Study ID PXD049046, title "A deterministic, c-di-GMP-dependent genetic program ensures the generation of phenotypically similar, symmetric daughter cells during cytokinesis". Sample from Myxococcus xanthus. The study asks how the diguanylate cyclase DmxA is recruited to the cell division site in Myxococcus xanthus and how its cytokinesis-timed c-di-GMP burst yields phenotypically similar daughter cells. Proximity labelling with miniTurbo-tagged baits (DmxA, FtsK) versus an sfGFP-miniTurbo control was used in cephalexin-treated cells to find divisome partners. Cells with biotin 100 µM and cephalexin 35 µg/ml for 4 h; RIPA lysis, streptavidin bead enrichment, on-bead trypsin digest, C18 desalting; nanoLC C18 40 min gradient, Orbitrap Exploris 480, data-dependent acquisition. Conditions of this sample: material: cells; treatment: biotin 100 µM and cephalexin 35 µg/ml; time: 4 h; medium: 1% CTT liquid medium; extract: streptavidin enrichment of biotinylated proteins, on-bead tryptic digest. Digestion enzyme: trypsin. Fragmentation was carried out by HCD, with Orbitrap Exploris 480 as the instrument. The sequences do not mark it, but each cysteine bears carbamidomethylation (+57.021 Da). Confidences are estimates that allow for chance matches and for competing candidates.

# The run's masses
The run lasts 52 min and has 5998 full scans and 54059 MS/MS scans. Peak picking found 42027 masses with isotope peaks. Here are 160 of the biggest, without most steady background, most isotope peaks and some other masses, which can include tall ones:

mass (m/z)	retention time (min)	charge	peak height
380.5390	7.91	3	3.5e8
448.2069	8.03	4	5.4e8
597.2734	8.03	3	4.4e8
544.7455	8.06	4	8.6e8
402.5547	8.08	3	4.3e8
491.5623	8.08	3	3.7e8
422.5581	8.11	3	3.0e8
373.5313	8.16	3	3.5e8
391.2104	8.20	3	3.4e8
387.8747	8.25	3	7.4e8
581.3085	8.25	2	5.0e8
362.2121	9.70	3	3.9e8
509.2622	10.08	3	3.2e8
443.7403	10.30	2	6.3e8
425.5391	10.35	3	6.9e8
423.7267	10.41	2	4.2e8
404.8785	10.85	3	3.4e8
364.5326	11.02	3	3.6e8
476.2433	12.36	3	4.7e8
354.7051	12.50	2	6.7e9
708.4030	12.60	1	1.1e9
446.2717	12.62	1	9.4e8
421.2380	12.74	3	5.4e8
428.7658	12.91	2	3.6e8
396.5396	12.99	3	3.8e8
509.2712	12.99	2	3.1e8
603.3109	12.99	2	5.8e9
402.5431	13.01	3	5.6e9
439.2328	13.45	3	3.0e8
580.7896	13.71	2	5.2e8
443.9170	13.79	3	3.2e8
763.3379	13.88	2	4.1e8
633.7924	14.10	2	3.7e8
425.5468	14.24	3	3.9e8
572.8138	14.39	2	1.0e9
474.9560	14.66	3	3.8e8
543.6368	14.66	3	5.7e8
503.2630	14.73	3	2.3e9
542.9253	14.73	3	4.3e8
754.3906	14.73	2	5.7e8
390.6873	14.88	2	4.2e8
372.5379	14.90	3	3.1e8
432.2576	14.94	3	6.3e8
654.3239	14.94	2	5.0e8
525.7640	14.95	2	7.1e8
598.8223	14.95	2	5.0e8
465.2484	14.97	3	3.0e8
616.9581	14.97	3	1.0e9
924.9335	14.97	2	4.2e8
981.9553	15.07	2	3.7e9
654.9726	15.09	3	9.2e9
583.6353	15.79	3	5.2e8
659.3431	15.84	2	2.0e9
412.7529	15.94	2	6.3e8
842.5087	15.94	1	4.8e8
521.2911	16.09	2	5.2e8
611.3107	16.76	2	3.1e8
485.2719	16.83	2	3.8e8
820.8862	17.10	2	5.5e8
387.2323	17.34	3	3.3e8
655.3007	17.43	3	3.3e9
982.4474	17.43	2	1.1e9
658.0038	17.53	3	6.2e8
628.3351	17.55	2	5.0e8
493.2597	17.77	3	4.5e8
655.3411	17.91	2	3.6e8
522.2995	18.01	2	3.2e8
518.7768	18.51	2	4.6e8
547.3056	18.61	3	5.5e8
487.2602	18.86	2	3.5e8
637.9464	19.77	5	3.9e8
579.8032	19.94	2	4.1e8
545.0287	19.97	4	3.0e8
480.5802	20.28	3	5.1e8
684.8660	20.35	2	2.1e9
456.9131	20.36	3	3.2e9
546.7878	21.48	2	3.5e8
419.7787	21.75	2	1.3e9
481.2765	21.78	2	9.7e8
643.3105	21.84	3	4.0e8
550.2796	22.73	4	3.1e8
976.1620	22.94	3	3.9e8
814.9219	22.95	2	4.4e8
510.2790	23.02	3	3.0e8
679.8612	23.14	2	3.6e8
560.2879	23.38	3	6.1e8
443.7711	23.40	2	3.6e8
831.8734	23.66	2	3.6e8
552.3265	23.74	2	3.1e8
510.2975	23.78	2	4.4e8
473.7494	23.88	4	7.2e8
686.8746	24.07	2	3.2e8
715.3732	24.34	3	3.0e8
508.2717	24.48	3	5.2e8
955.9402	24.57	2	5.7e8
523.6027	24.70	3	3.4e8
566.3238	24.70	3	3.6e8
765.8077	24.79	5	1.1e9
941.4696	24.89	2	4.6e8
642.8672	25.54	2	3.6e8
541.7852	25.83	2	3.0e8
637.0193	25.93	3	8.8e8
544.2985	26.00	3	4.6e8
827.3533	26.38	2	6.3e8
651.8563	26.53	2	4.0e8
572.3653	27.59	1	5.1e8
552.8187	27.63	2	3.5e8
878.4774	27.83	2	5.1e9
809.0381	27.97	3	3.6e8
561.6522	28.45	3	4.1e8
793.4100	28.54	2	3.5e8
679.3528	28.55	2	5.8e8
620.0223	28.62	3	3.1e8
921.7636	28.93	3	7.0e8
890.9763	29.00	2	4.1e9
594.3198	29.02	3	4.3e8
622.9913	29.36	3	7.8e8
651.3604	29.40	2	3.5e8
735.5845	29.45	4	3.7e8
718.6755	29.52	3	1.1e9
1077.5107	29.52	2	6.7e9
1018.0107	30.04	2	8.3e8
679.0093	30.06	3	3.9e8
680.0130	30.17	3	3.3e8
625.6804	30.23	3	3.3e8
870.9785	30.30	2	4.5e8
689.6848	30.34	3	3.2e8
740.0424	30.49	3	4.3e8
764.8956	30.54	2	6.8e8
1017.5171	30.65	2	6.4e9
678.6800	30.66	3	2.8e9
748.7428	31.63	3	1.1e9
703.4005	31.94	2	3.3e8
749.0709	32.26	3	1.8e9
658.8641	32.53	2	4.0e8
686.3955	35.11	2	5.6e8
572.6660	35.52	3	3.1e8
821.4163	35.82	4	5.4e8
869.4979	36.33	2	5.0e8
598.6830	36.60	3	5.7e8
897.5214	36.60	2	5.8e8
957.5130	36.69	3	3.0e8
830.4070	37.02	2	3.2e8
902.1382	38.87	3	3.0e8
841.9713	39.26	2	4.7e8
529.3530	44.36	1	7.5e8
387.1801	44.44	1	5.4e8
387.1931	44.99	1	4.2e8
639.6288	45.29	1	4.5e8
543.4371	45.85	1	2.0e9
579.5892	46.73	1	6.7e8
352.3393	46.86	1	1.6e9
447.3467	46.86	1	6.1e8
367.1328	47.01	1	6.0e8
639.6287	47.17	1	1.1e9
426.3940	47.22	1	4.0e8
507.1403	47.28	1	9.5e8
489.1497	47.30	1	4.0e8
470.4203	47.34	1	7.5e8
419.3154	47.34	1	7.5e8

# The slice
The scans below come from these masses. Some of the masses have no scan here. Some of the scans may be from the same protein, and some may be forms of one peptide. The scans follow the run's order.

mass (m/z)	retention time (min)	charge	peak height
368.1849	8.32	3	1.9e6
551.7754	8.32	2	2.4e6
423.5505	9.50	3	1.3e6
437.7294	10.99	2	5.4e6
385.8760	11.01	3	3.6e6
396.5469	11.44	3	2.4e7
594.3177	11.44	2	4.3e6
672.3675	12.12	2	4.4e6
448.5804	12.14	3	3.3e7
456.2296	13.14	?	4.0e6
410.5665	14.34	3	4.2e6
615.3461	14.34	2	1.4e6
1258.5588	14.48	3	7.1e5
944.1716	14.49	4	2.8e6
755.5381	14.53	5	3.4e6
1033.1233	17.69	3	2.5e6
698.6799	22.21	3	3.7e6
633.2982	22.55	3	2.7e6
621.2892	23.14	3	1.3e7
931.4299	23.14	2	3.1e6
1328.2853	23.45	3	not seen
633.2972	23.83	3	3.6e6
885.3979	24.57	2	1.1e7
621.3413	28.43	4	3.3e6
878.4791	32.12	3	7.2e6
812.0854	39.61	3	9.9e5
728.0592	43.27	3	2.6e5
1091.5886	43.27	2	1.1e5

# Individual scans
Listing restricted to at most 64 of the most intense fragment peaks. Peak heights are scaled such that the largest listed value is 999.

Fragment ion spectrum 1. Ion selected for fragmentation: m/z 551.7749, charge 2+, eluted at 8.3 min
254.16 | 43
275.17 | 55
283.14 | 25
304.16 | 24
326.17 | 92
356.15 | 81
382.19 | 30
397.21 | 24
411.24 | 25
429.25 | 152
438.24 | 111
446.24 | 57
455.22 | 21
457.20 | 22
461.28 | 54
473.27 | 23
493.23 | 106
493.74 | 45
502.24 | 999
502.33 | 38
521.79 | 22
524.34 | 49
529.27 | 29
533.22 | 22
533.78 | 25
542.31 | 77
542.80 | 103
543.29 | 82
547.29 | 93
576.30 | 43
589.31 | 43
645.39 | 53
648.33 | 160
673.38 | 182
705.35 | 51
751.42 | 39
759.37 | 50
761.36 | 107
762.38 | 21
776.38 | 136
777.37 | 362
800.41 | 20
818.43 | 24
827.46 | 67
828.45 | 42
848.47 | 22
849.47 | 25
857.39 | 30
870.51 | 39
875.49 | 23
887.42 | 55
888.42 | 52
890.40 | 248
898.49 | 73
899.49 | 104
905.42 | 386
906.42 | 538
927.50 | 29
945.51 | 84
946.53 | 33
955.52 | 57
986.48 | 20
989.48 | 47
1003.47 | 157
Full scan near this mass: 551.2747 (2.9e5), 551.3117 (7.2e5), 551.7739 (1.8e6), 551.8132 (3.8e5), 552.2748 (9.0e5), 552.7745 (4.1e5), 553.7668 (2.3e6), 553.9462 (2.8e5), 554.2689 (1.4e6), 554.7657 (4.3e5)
Fragment annotation: 326.17: b3, 356.15: internal PEE, 446.24: y4, 455.22: b4, 493.23: y9-H2O^2, 502.24: y9^2, 529.27: y5-H2O, 547.29: y5, 648.33: y6, 759.37: y7-H2O, 777.37: y7, 857.39: b8, 888.42: y8-H2O, 906.42: y8, 1003.47: y9
Proposed peptide: VPEETTAEAR (prob. 99%)
Likely interfering peptide: RPPPPGAPGAGK, 2+, precursor 551.31. Ions: 254.16: b2, 275.17: y3, 429.25: y5, 673.38: b7, 848.47: y10, 898.49: b10, 945.51: y11, 955.52: b11

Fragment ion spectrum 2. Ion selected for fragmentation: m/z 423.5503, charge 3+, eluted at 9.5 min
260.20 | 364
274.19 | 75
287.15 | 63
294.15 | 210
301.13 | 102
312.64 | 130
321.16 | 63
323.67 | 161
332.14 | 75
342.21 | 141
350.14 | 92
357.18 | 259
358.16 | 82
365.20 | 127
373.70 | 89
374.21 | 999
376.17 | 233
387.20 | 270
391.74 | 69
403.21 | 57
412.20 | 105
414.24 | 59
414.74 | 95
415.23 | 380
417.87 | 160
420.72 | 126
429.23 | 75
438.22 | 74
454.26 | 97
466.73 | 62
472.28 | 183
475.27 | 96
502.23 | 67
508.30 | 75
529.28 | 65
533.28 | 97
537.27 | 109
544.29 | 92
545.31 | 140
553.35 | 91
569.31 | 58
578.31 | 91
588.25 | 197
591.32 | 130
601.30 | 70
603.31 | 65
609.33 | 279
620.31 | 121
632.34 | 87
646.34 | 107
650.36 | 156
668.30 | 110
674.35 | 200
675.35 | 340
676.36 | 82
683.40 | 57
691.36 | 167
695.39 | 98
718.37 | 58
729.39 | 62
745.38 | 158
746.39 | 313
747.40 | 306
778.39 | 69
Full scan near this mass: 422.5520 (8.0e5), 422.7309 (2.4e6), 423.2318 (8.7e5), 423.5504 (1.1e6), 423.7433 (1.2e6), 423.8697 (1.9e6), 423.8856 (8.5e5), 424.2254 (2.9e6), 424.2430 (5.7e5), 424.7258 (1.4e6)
Fragment annotation: 312.64: b5-NH3^2, 321.16: b5^2, 412.20: b3-NH3, 415.23: y4, 417.87: prec-NH3^3, 420.72: y8^2, 429.23: b3, 529.28: y5
Proposed peptide: KYHPDVNPGNK (prob. 90%)
Likely interfering peptide: VAEGDVVR, 2+, precursor 422.73. Ions: 274.19: y2, 357.18: b4, 545.31: y5, 674.35: y6, 745.38: y7

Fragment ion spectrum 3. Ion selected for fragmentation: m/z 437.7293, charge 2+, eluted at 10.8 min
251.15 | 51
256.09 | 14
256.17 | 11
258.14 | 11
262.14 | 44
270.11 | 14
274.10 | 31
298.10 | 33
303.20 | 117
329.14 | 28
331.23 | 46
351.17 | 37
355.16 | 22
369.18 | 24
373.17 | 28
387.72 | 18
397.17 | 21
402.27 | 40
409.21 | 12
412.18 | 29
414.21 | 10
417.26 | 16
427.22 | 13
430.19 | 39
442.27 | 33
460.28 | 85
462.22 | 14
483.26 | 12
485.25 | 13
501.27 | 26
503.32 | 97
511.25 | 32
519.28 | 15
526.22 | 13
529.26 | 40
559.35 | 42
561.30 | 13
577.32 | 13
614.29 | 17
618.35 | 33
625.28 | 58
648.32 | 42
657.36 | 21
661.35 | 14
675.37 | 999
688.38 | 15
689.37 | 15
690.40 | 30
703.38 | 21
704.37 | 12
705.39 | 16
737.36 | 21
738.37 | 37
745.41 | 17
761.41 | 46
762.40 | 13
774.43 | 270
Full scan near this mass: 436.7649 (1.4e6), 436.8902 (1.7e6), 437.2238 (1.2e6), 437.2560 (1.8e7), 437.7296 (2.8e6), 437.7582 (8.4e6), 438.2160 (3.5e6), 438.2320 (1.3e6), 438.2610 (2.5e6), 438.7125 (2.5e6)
Fragment annotation: 298.10: b3-H2O, 331.23: y3, 397.17: b4-H2O, 442.27: y4-H2O, 460.28: y4, 526.22: b5-H2O, 559.35: y5, 688.38: y6, 745.41: y7
Proposed peptide: EGEVEIAK (prob. 90%)
Likely interfering peptide: HIYAEDK, 2+, precursor 438.22. Ions: 251.15: b2, 262.14: y2, 414.21: b3, 462.22: y4, 485.25: b4, 614.29: b5, 625.28: y5, 738.37: y6

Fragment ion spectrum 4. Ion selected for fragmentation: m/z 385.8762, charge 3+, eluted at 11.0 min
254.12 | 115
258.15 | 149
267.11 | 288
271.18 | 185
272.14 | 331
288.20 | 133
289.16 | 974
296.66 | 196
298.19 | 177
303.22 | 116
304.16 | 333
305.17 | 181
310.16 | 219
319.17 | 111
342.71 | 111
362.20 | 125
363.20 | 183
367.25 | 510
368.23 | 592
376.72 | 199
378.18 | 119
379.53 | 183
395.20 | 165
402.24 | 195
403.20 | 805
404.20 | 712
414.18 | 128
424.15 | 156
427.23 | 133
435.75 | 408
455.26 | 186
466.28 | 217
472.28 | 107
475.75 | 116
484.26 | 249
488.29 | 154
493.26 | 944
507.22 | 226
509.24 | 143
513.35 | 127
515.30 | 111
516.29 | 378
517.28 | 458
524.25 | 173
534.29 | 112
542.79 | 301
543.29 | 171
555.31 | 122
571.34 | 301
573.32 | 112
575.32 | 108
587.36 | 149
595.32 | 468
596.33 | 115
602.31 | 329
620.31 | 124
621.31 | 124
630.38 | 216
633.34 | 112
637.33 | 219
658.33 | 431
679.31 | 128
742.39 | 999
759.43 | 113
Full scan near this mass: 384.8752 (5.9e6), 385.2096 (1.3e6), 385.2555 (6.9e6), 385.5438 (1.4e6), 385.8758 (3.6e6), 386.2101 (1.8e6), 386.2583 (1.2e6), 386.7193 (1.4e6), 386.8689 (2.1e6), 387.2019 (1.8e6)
Fragment annotation: 258.15: a3, 289.16: y4-H2O^2, 303.22: y2, 362.20: y8^3, 427.23: y6-NH3^2, 435.75: y6^2, 466.28: y3, 484.26: y7-H2O^2, 493.26: y7^2, 542.79: y8^2, 543.29: b5-H2O, 595.32: y4, 742.39: y5
Proposed peptide: AVDKFEYKR (prob. 99%)
Likely interfering peptide: KEHELINNR, 3+, precursor 384.88. Ions: 395.20: b3, 403.20: y3, 516.29: y4, 524.25: b4, 637.33: b5

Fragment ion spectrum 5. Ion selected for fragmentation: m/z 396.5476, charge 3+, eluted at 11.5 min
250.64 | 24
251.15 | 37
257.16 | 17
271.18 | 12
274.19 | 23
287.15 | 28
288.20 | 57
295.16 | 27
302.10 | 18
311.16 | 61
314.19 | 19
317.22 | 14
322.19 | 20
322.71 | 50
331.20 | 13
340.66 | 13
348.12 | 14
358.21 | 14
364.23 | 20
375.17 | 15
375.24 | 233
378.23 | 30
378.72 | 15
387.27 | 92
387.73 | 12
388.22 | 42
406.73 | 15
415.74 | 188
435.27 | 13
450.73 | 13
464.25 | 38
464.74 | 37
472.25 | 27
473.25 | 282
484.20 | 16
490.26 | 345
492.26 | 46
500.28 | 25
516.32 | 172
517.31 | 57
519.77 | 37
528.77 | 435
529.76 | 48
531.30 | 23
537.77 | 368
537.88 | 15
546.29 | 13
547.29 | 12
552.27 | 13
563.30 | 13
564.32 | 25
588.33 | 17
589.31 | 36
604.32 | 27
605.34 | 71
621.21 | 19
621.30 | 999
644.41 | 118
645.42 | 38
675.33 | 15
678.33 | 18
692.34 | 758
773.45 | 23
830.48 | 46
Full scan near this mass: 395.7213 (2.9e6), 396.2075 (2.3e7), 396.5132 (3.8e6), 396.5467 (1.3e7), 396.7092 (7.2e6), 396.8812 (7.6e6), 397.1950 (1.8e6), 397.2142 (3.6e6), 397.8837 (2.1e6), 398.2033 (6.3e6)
Fragment annotation: 271.18: y2-NH3, 288.20: y2, 302.10: internal EDG, 314.19: y5-NH3^2, 322.71: y5^2, 378.23: y6-H2O^2, 378.72: y6-NH3^2, 387.27: y3, 406.73: y7-H2O^2, 415.74: y7^2, 464.25: y8-H2O^2, 464.74: y8-NH3^2, 473.25: y8^2, 516.32: y4, 528.77: y9-H2O^2, 537.77: y9^2, 644.41: y5, 773.45: y6, 830.48: y7
Proposed peptide: IEDGEKEVLR (prob. 99%)

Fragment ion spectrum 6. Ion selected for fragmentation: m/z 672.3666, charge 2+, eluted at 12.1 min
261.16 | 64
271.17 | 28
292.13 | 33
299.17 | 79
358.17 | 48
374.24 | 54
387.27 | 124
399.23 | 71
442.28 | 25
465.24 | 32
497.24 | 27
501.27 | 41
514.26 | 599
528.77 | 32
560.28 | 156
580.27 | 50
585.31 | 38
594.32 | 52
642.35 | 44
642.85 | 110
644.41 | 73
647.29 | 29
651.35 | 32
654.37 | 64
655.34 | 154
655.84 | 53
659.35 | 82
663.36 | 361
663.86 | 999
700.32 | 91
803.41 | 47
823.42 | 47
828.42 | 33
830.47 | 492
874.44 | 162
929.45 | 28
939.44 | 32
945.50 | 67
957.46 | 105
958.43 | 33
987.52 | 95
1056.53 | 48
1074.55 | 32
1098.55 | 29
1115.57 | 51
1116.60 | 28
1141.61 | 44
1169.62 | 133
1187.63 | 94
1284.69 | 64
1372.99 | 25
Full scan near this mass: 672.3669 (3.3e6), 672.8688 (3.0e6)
Compared with scan 5, this peptide measures about 156.10 Da heavier. Recurring here: scan 5's y3, y5 and y7.
Fragment annotation: 271.17: y2-NH3, 387.27: y3, 399.23: b3, 497.24: b4-NH3, 514.26: b4, 528.77: b9^2, 585.31: b10^2, 594.32: y10^2, 644.41: y5, 663.36: prec-H2O^2, 663.86: prec-NH3^2, 700.32: b6, 828.42: b7, 830.47: y7, 939.44: b8-H2O, 945.50: y8, 957.46: b8, 1056.53: b9, 1074.55: y9, 1169.62: b10, 1187.63: y10
Proposed peptide: RIEDGEKEVLR (prob. 99%)

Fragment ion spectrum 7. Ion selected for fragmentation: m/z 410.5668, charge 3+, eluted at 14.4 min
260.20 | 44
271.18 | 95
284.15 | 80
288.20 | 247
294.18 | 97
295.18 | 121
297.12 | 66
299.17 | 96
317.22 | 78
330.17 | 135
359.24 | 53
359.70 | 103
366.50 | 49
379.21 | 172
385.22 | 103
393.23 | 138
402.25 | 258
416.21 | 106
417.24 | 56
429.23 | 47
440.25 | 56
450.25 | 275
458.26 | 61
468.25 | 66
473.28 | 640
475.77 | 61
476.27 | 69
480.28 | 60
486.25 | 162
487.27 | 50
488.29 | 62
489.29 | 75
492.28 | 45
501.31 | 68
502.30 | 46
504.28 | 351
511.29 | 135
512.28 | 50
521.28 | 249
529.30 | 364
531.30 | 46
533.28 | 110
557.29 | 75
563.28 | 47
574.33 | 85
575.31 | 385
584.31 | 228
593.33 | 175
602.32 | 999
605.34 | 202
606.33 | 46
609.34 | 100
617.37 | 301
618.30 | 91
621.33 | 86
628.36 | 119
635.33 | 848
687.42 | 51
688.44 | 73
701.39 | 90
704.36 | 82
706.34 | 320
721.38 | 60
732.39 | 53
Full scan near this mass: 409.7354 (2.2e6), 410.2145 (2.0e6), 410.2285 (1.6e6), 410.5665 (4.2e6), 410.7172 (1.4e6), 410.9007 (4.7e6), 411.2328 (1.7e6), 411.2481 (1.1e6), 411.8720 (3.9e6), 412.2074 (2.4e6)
Fragment annotation: 271.18: y2-NH3, 288.20: y2, 330.17: internal SEL, 379.21: b7^2, 385.22: y3-NH3, 402.25: y3, 416.21: b4, 429.23: internal SELV, 458.26: internal KSEL, 473.28: y4, 511.29: b5-H2O, 529.30: b5, 584.31: y5-H2O, 602.32: y5, 628.36: b6, 701.39: y6
Proposed peptide: AKSELVEANLR (prob. 99%)
Likely interfering peptide: ALNAAGFR, 2+, precursor 410.23. Ions: 299.17: b3, 450.25: y4, 521.28: y5, 635.33: y6

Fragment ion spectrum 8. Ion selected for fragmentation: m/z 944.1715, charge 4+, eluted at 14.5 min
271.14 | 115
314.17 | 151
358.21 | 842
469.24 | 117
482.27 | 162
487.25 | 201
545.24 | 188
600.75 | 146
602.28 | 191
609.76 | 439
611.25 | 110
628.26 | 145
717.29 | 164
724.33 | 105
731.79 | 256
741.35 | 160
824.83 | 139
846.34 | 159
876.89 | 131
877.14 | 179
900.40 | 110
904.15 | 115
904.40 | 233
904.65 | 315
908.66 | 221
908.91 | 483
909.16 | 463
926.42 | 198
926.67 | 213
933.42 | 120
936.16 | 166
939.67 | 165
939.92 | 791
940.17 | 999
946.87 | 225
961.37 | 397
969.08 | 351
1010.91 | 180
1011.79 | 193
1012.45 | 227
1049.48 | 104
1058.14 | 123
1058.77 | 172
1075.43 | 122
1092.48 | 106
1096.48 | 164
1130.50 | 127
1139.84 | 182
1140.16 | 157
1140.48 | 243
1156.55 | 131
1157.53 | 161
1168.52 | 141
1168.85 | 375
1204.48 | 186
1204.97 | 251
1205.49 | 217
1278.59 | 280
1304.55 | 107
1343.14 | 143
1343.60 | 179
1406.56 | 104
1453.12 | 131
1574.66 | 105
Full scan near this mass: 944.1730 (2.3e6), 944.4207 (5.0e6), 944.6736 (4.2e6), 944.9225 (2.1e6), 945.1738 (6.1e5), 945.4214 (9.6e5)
Fragment annotation: 271.14: b3, 358.21: y4, 469.24: y5-H2O, 487.25: y5, 545.24: y10^2, 600.75: y11-H2O^2, 602.28: y6, 609.76: y11^2, 611.25: b6-NH3, 628.26: b6, 717.29: y7, 724.33: b7-NH3, 731.79: y13^2, 741.35: b7, 824.83: y15^2, 846.34: y8, 908.66: y32^4, 908.91: y32^4 iso1, 909.16: y32^4 iso2, 926.42: y33^4, 926.67: y33^4 iso1, 939.67: prec-H2O^4, 939.92: prec-NH3^4, 940.17: prec-NH3^4 iso1, 946.87: y17^2, 961.37: y9, 969.08: y26^3, 1010.91: y18^2, 1011.79: y27^3, 1049.48: y28^3, 1058.14: b28^3, 1075.43: y19^2, 1092.48: y29^3, 1096.48: b29^3, 1130.50: y30^3, 1156.55: b21^2, 1168.52: y31^3, 1168.85: y31^3 iso1, 1204.48: y21^2, 1278.59: b23^2, 1304.55: y23^2, 1453.12: y26^2
Proposed peptide: AAQNNEIKPTVTVEEEKEDADEDEKDEDDEPGGK (prob. 99%)

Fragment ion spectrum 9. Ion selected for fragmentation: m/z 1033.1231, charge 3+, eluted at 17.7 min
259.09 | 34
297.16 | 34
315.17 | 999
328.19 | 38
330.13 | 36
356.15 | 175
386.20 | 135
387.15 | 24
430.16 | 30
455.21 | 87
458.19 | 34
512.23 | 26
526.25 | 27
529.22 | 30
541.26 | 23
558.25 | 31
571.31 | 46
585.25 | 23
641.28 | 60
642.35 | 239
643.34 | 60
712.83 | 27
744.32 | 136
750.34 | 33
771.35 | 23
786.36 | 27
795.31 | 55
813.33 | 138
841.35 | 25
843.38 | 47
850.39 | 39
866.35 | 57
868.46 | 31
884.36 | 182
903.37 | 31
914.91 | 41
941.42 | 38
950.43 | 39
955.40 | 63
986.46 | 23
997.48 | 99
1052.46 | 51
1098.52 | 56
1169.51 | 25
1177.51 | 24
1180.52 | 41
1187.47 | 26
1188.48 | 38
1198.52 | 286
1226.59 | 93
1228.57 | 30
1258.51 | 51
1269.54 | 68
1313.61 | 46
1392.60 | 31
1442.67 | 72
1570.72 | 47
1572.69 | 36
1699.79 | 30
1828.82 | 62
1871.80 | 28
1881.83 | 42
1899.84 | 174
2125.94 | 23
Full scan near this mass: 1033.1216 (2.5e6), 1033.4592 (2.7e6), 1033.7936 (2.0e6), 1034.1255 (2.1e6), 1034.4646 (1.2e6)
Fragment annotation: 259.09: internal EE, 297.16: y3-H2O, 315.17: y3, 328.19: b3, 330.13: internal AEE, 356.15: internal PEE, 386.20: y4, 387.15: internal EGAE, 455.21: internal PEEV, 512.23: internal PEEVG, 541.26: b10-NH3^2, 558.25: y6, 571.31: b5, 585.25: internal PEETQ, 641.28: internal PEEVGE, 642.35: b6, 712.83: b13-H2O^2, 744.32: y8, 750.34: b14^2, 843.38: y9, 850.39: b16^2, 868.46: b8, 914.91: b17^2, 941.42: b18-H2O^2, 950.43: b18^2, 955.40: y10-NH3, 997.48: b9, 1098.52: b10, 1177.51: b22^2, 1180.52: y12-H2O, 1198.52: y12, 1226.59: b11, 1269.54: y13, 1313.61: b12, 1442.67: b13, 1570.72: b15, 1699.79: b16, 1828.82: b17, 1871.80: y19, 1881.83: b18-H2O, 1899.84: b18, 2125.94: b20
Proposed peptide: DVIKDAPEETQSEGAEEAPEEVGEGDAPAQ (prob. 99%)

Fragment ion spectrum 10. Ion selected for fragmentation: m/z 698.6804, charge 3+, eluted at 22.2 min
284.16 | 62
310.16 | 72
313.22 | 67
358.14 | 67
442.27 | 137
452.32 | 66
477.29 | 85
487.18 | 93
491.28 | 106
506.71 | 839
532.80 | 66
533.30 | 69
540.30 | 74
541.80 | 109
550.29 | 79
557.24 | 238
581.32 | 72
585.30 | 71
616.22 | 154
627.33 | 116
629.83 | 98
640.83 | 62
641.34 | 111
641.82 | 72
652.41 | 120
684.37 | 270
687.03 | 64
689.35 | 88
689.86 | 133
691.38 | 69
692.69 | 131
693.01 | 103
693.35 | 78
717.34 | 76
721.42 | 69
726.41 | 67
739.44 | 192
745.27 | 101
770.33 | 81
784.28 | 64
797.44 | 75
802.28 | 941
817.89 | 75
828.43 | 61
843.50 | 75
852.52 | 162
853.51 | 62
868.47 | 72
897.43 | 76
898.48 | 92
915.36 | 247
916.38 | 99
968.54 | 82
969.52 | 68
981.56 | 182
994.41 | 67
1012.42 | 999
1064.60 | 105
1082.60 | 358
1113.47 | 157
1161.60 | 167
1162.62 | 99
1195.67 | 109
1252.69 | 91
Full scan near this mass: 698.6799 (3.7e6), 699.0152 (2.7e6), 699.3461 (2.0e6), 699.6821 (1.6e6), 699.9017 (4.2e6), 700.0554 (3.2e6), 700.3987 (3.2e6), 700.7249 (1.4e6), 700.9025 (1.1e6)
Fragment annotation: 313.22: b3, 358.14: y3, 442.27: b4, 487.18: y4, 491.28: b9^2, 506.71: y9^2, 532.80: b10-H2O^2, 533.30: b10-NH3^2, 540.30: internal PISLE, 541.80: b10^2, 557.24: y10^2, 581.32: b11-H2O^2, 616.22: y5, 652.41: b6, 692.69: prec-H2O^3, 693.01: prec-NH3^3, 721.42: b7-H2O, 739.44: b7, 745.27: y6, 784.28: y7-H2O, 802.28: y7, 817.89: y15-H2O^2, 852.52: b8, 915.36: y8, 981.56: b9, 994.41: y9-H2O, 1012.42: y9, 1064.60: b10-H2O, 1082.60: b10, 1113.47: y10, 1162.62: b11-NH3
Proposed peptide: IAKEPISLETPIGEEEDSH (prob. 99%)

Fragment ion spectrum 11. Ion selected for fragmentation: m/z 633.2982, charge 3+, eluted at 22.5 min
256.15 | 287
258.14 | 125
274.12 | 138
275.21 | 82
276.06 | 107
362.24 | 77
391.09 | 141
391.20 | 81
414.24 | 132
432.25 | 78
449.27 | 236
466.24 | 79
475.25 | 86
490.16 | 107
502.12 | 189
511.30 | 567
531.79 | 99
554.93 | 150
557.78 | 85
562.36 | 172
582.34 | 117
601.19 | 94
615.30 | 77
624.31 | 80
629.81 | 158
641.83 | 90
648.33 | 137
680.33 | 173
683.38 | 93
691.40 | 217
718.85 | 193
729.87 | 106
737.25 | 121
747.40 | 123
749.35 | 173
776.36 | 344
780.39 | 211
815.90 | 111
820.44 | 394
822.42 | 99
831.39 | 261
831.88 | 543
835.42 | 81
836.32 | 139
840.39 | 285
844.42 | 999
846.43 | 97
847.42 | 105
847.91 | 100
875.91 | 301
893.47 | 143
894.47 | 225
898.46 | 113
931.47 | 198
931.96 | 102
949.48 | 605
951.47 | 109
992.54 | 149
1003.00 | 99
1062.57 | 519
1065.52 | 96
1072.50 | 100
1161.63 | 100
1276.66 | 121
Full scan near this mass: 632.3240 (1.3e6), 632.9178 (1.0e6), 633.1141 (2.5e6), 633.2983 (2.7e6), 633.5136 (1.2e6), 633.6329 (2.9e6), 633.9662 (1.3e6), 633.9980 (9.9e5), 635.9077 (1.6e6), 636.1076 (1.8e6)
Fragment annotation: 275.21: y2, 276.06: internal DC, 362.24: y3, 391.09: internal DCD, 449.27: y4, 466.24: y8-H2O^2, 475.25: y8^2, 490.16: internal DCDV, 531.79: y9^2, 562.36: y5, 691.40: y6, 718.85: y12^2, 737.25: b6, 776.36: y13^2, 820.44: y7, 831.39: y14-H2O^2, 831.88: y14-NH3^2, 836.32: b7, 840.39: y14^2, 875.91: y15^2, 931.47: y8-H2O, 949.48: y8, 1062.57: y9, 1161.63: y10, 1276.66: y11
Proposed peptide: FAQDCDVLEEELSSKK (prob. 99%)

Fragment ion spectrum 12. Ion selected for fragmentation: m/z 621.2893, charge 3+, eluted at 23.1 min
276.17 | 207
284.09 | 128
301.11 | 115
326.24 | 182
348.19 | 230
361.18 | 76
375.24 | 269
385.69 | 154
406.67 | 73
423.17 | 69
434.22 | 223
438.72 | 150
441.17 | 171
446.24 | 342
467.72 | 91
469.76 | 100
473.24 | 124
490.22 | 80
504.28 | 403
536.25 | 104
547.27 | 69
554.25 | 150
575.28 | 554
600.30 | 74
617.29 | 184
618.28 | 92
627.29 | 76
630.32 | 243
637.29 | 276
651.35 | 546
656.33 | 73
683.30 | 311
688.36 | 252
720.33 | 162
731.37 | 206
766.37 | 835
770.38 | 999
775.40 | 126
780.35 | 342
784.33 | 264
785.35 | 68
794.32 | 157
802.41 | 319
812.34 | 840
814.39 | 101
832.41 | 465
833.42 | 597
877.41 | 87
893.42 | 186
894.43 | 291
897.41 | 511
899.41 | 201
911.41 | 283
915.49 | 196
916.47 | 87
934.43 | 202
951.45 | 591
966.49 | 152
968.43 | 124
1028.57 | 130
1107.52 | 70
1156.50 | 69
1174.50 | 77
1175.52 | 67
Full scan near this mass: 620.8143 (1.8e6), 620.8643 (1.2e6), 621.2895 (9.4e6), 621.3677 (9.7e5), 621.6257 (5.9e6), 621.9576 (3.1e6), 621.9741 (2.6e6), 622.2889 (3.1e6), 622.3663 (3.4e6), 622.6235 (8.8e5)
Fragment annotation: 276.17: y2, 301.11: internal GQD, 375.24: y3, 406.67: b7^2, 423.17: b4-H2O, 438.72: y7-H2O^2, 441.17: b4, 467.72: y8-NH3^2, 504.28: y4, 536.25: b5-H2O, 554.25: b5, 651.35: y5, 683.30: b6, 766.37: y6, 785.35: b14-NH3^2, 794.32: b7-H2O, 812.34: b7, 877.41: y7-NH3, 894.43: y7, 911.41: b8, 934.43: y8-NH3, 951.45: y8, 968.43: b9
Proposed peptide: SDHTLEEVGQDFEVTR (prob. 99%)
Likely interfering peptide: LVLLATPAEASR, 2+, precursor 620.87. Ions: 326.24: b3, 630.32: y6, 731.37: y7, 802.41: y8, 915.49: y9, 1028.57: y10

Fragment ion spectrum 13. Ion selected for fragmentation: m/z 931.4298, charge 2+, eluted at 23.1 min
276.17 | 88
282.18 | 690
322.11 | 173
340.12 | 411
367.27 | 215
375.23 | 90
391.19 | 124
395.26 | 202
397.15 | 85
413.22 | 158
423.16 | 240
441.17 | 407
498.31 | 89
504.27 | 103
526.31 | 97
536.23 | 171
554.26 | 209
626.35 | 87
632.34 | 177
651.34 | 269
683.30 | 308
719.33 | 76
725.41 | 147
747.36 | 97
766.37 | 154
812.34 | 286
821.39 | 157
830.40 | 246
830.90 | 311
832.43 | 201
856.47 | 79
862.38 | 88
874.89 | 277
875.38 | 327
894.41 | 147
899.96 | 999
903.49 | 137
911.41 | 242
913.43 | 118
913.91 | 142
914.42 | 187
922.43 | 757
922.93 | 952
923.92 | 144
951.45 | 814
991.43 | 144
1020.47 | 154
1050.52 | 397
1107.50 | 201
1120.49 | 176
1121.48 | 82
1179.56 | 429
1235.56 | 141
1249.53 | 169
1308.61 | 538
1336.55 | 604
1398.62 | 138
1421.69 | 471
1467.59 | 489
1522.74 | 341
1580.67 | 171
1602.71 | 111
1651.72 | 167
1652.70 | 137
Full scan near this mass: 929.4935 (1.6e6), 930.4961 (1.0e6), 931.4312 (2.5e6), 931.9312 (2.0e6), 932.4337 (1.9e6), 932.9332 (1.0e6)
The same neutral mass as scan 12, in a different charge state and at about the same time. Shared peaks include scan 12's b7, b8, y2, y3, y4, y5, y6 and y8.
Fragment annotation: 276.17: y2, 322.11: b3-H2O, 340.12: b3, 375.23: y3, 423.16: b4-H2O, 441.17: b4, 504.27: y4, 554.26: b5, 651.34: y5, 683.30: b6, 766.37: y6, 812.34: b7, 821.39: y14-H2O^2, 830.40: y14^2, 830.90: y14^2 iso1, 911.41: b8, 922.43: prec-H2O^2, 922.93: prec-NH3^2, 951.45: y8, 1050.52: y9, 1179.56: y10, 1308.61: y11, 1421.69: y12, 1522.74: y13
Proposed peptide: SDHTLEEVGQDFEVTR (prob. 99%)

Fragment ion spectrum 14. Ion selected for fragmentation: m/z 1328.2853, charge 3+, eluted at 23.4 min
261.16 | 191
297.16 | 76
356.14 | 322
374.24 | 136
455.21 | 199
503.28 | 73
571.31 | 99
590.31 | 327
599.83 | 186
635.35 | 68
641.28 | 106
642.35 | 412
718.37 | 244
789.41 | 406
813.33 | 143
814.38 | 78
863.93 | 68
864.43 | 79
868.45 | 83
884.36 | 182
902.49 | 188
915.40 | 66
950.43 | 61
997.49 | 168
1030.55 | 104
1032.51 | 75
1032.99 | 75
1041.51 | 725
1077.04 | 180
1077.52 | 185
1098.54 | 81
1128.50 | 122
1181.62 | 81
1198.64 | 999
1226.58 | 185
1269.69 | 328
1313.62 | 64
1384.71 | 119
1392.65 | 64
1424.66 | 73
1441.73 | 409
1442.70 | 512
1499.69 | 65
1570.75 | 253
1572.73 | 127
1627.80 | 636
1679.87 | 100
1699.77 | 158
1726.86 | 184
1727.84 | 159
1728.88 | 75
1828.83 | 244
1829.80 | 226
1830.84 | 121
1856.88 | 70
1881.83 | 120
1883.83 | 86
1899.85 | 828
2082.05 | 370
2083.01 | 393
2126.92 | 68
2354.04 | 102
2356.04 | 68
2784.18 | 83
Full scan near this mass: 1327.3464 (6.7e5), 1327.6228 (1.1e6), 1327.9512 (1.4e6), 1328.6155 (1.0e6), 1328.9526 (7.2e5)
Fragment annotation: 261.16: y2, 297.16: internal PAQ, 356.14: internal PEE, 374.24: y3, 455.21: internal PEEV, 503.28: y4, 571.31: b5, 590.31: y5, 599.83: y11^2, 635.35: y12^2, 641.28: internal PEEVGE, 642.35: b6, 718.37: y6, 789.41: y7, 863.93: y17^2, 868.45: b8, 902.49: y8, 950.43: b18^2, 997.49: b9, 1030.55: y9, 1032.51: y20-H2O^2, 1032.99: y20-NH3^2, 1041.51: y20^2, 1077.04: y21^2, 1098.54: b10, 1181.62: y11-NH3, 1198.64: y11, 1226.58: b11, 1269.69: y12, 1313.62: b12, 1384.71: y13, 1424.66: b13-H2O, 1441.73: y14, 1499.69: b14, 1570.75: b15, 1627.80: y16, 1699.77: b16, 1726.86: y17, 1828.83: b17, 1881.83: b18-H2O, 1899.85: b18, 2354.04: b22
Proposed peptide: DVIKDAPEETQSEGAEEAPEEVGEGDAPAQLAQSELNK isolated at M+2 (prob. 99%)

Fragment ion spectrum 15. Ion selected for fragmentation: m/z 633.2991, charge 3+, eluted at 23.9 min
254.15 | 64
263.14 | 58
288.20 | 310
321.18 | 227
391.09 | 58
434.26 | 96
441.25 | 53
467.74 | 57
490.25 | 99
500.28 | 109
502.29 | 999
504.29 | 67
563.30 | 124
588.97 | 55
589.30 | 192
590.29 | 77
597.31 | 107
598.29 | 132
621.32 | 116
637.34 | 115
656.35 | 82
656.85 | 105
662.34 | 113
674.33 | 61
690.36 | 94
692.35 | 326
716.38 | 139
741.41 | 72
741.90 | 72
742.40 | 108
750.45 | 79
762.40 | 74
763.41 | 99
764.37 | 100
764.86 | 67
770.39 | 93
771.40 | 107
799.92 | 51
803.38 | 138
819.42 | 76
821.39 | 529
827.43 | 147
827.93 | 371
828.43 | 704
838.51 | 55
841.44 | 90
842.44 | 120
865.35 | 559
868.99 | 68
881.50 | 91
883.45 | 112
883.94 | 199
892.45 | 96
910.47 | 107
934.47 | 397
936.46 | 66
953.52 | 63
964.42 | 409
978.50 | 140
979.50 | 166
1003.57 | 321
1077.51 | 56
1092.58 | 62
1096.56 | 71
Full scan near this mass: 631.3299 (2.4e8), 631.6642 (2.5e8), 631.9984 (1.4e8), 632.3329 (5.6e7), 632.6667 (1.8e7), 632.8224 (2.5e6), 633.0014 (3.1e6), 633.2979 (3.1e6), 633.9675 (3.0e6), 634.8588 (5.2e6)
Fragment annotation: 321.18: y3, 391.09: internal DCD, 434.26: y4, 467.74: y8^2, 563.30: y5, 590.29: b5, 674.33: y6-H2O, 692.35: y6, 803.38: y7-H2O, 821.39: y7, 865.35: b7, 934.47: y8, 964.42: b8, 1077.51: b9
Proposed peptide: KFAQDCDVLEEELSSK (prob. 99%)

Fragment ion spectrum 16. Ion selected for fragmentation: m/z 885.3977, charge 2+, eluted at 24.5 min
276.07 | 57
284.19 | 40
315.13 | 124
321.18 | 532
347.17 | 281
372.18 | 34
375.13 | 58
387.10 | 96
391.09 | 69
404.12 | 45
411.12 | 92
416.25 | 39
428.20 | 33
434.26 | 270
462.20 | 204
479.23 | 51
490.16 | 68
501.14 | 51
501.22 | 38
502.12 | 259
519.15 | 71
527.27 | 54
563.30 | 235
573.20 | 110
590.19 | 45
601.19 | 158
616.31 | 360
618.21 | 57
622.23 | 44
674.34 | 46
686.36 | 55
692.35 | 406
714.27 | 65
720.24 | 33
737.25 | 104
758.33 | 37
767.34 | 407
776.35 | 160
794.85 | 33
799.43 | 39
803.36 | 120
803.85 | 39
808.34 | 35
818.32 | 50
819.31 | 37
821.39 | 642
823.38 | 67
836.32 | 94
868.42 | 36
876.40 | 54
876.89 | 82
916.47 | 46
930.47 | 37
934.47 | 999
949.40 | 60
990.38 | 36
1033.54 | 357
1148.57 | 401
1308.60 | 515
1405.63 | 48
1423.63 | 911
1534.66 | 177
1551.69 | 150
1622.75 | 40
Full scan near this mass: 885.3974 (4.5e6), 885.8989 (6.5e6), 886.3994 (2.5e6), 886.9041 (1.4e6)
Relative to scan 11, this peptide measures about 128.09 Da lighter. Shared peaks include scan 11's b6 and b7. Shifted by that mass: that scan's y4 to 321.18 (y3 here), y5 to 434.26 (y4 here), y6 to 563.30 (y5 here), y7 to 692.35 (y6 here), y8 to 821.39 (y7 here).
Fragment annotation: 276.07: internal DC, 315.13: internal AQD, 321.18: y3, 347.17: b3, 372.18: internal LEE, 375.13: internal CDV, 391.09: internal DCD, 404.12: internal QDC, 416.25: y4-H2O, 434.26: y4, 462.20: b4, 490.16: internal DCDV, 519.15: internal QDCD, 563.30: y5, 622.23: b5, 674.34: y6-H2O, 692.35: y6, 720.24: b6-NH3, 737.25: b6, 767.34: y13-H2O^2, 776.35: y13^2, 818.32: b7-H2O, 821.39: y7, 836.32: b7, 876.89: prec-NH3^2, 916.47: y8-H2O, 934.47: y8, 949.40: b8, 1033.54: y9, 1148.57: y10, 1308.60: y11, 1405.63: y12-H2O, 1423.63: y12, 1534.66: y13-NH3, 1551.69: y13
Proposed peptide: FAQDCDVLEEELSSK (prob. 99%)

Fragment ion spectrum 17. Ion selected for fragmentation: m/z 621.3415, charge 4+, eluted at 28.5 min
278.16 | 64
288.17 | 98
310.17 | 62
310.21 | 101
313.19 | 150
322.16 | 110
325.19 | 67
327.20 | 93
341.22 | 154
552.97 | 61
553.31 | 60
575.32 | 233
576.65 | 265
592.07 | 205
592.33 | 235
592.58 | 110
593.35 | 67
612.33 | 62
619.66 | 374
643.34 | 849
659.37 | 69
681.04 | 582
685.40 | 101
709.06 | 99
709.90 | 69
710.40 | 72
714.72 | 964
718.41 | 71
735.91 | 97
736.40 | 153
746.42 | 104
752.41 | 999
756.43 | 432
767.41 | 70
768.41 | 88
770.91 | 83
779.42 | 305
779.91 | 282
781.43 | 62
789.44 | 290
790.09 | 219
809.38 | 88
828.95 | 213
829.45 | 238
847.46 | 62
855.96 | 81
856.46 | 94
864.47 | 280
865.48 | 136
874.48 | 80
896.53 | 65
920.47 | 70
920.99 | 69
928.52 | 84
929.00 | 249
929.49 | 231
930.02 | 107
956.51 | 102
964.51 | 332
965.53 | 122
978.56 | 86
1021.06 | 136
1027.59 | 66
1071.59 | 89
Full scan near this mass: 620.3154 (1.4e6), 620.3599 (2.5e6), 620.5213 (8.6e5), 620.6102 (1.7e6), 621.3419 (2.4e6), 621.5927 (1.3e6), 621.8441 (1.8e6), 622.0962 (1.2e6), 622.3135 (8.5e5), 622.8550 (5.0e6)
Fragment annotation: 341.22: b3, 552.97: y15^3, 576.65: y16^3, 619.66: y17^3, 643.34: y18^3, 681.04: y19^3, 714.72: y20^3, 735.91: y13^2, 746.42: y6, 752.41: y21^3, 768.41: b15-NH3^2, 770.91: y14-NH3^2, 779.42: y14^2, 828.95: y15^2, 829.45: y15^2 iso1, 855.96: y16-NH3^2, 856.46: y16-NH3^2 iso1, 864.47: y16^2, 920.47: y17-NH3^2, 929.00: y17^2, 964.51: y18^2, 1021.06: y19^2, 1027.59: y9, 1071.59: y20^2
Proposed peptide: VQLTLAEAVSGTERPLAFNRPGR (prob. 99%)

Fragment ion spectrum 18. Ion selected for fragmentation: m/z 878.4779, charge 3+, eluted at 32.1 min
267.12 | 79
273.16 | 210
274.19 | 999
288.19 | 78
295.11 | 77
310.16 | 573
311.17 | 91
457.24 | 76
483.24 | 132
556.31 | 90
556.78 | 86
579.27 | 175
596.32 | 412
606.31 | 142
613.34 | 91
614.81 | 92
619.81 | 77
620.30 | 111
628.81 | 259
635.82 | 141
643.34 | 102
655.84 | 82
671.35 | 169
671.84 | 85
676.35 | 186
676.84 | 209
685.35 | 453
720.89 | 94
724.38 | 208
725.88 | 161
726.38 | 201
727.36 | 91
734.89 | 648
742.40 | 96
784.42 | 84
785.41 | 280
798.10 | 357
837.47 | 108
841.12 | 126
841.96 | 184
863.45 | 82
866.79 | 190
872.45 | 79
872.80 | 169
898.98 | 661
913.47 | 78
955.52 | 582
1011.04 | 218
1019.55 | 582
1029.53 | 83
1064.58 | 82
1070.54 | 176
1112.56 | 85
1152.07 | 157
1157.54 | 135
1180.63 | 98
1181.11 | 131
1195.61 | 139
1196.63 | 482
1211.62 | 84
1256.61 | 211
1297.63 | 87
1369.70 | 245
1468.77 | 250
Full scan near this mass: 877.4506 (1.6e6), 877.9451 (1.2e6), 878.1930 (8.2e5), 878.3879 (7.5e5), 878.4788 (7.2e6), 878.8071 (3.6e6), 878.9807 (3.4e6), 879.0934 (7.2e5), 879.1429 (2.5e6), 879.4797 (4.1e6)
Fragment annotation: 273.16: y4^2, 274.19: y2, 483.24: internal QK(bio), 596.32: b3, 613.34: y10-NH3^2, 724.38: b4, 725.88: y12-H2O^2, 726.38: y12-NH3^2, 734.89: y12^2, 785.41: y13^2, 798.10: y18^3, 837.47: b5, 841.96: y14^2, 872.45: b13-H2O^2, 872.80: prec-NH3^3, 898.98: y15^2, 955.52: y16^2, 1011.04: y17-NH3^2, 1019.55: y17^2, 1064.58: b7, 1180.63: b18^2, 1196.63: y18^2, 1468.77: y12
Proposed peptide: LQK(bio)QLNLTPEQLEVLDRDVR (prob. 40%)

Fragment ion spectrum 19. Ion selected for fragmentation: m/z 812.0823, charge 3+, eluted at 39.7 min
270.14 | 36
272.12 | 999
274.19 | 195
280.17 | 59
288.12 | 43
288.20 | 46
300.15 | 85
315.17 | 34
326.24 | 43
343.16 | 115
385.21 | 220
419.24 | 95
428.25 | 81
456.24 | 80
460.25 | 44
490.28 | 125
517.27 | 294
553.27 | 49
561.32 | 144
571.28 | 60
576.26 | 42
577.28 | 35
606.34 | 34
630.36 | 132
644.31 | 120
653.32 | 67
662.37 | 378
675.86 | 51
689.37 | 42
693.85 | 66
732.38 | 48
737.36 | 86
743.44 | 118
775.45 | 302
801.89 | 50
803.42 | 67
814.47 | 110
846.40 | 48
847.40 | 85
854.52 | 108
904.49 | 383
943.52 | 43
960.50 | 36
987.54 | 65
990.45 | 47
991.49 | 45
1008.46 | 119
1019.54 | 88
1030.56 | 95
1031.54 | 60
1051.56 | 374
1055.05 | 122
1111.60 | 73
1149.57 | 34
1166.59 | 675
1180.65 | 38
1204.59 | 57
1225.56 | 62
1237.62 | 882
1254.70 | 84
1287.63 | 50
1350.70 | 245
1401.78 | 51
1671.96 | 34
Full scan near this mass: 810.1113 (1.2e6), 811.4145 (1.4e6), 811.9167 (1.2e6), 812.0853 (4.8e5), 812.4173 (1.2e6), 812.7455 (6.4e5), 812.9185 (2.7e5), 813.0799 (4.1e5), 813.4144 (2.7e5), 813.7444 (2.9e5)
Fragment annotation: 274.19: y2, 288.12: internal SEA, 343.16: internal GADV, 460.25: y4, 517.27: y5, 553.27: b10^2, 630.36: y6, 644.31: b12-H2O^2, 653.32: b12^2, 693.85: b13-H2O^2, 737.36: b14-H2O^2, 743.44: y7, 801.89: b15-H2O^2, 814.47: y8, 846.40: b16^2, 943.52: y9, 990.45: b9-H2O, 1008.46: b9, 1030.56: y10, 1111.60: y11-H2O, 1204.59: b11, 1287.63: b12-H2O
Proposed peptide: EGDDLHLDLPVTVSEALLGADVR (prob. 90%)
Likely interfering peptide: DGVIADFEITAAMLR, 2+, precursor 811.42. Ions: 272.12: b3, 288.20: y2, 385.21: b4, 419.24: y3, 456.24: b5, 490.28: y4, 561.32: y5, 571.28: b6, 662.37: y6, 775.45: y7, 904.49: y8, 1051.56: y9, 1166.59: y10, 1237.62: y11, 1350.70: y12

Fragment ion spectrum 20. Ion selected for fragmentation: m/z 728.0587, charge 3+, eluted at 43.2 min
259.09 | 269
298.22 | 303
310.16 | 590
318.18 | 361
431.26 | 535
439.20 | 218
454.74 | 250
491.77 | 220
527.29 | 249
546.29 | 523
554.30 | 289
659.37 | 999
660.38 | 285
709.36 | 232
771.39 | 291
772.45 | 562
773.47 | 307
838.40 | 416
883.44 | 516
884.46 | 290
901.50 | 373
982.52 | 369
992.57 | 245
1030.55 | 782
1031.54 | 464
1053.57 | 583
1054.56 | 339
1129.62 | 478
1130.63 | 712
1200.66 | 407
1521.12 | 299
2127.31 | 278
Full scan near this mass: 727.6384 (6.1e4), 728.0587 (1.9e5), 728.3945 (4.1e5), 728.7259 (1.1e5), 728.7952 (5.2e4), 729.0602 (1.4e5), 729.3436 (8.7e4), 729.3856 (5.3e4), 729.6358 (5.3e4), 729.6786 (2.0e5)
Fragment annotation: 259.09: internal EE, 298.22: b3, 318.18: y3, 431.26: y4, 491.77: b7^2, 527.29: b8^2, 546.29: y5, 659.37: y6, 772.45: y7, 883.44: b6, 884.46: y8-NH3, 901.50: y8, 982.52: b7, 1030.55: y9, 1053.57: b8, 1129.62: y10, 1200.66: y11
Proposed peptide: ALLACK(bio)VAVEEILDIGNK (prob. 90%)

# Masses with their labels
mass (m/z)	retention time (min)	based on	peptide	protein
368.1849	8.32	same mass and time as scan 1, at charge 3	VPEETTAEAR	dnaJ
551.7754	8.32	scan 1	VPEETTAEAR	dnaJ
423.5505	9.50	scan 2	KYHPDVNPGNK	dnaJ
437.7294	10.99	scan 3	EGEVEIAK	rpoD
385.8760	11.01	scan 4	AVDKFEYKR	rpoD
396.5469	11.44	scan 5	IEDGEKEVLR	rpoD
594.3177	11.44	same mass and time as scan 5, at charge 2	IEDGEKEVLR	rpoD
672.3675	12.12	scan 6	RIEDGEKEVLR	rpoD
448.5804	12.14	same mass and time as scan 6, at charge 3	RIEDGEKEVLR	rpoD
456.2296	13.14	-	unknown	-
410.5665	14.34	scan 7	AKSELVEANLR	rpoD
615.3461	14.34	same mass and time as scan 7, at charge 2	AKSELVEANLR	rpoD
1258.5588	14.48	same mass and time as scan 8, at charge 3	AAQNNEIKPTVTVEEEKEDADEDEKDEDDEPGGK	rpoD
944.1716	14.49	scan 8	AAQNNEIKPTVTVEEEKEDADEDEKDEDDEPGGK	rpoD
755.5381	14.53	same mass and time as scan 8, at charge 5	AAQNNEIKPTVTVEEEKEDADEDEKDEDDEPGGK	rpoD
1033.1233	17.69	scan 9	DVIKDAPEETQSEGAEEAPEEVGEGDAPAQ	rpoD
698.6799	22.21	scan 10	IAKEPISLETPIGEEEDSH	rpoD
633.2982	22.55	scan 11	FAQDCDVLEEELSSKK	rpoD
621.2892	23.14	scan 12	SDHTLEEVGQDFEVTR	rpoD
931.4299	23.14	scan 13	SDHTLEEVGQDFEVTR	rpoD
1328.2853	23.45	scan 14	DVIKDAPEETQSEGAEEAPEEVGEGDAPAQLAQSELNK isolated at M+2	rpoD
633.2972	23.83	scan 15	KFAQDCDVLEEELSSK	rpoD
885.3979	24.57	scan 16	FAQDCDVLEEELSSK	rpoD
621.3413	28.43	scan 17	VQLTLAEAVSGTERPLAFNRPGR	dnaJ
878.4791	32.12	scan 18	LQK(bio)QLNLTPEQLEVLDRDVR (only a guess)	rpoD, if the peptide is right
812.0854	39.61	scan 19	EGDDLHLDLPVTVSEALLGADVR	dnaJ
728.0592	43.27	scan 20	ALLACK(bio)VAVEEILDIGNK	rpoD
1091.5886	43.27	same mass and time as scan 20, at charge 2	ALLACK(bio)VAVEEILDIGNK	rpoD

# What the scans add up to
- Scans 1, 2, 17 and 19: 4 peptides of Chaperone protein DnaJ (dnaJ, Q8KRC9). These scans cover residues 30-40, 157-179, 292-314 and 362-371 of its 391 residues.
- Scans 3, 4, 5, 6, 7, 8, 9, 10, 11, 12, 13, 14, 15, 16 and 20: 14 peptides of RNA polymerase sigma factor RpoD (rpoD, P17531). These scans cover residues 161-194, 215-251, 261-298, 311-327, 470-480, 510-518, 595-613 and 664-679 of its 708 residues. Scan 18 may belong here too.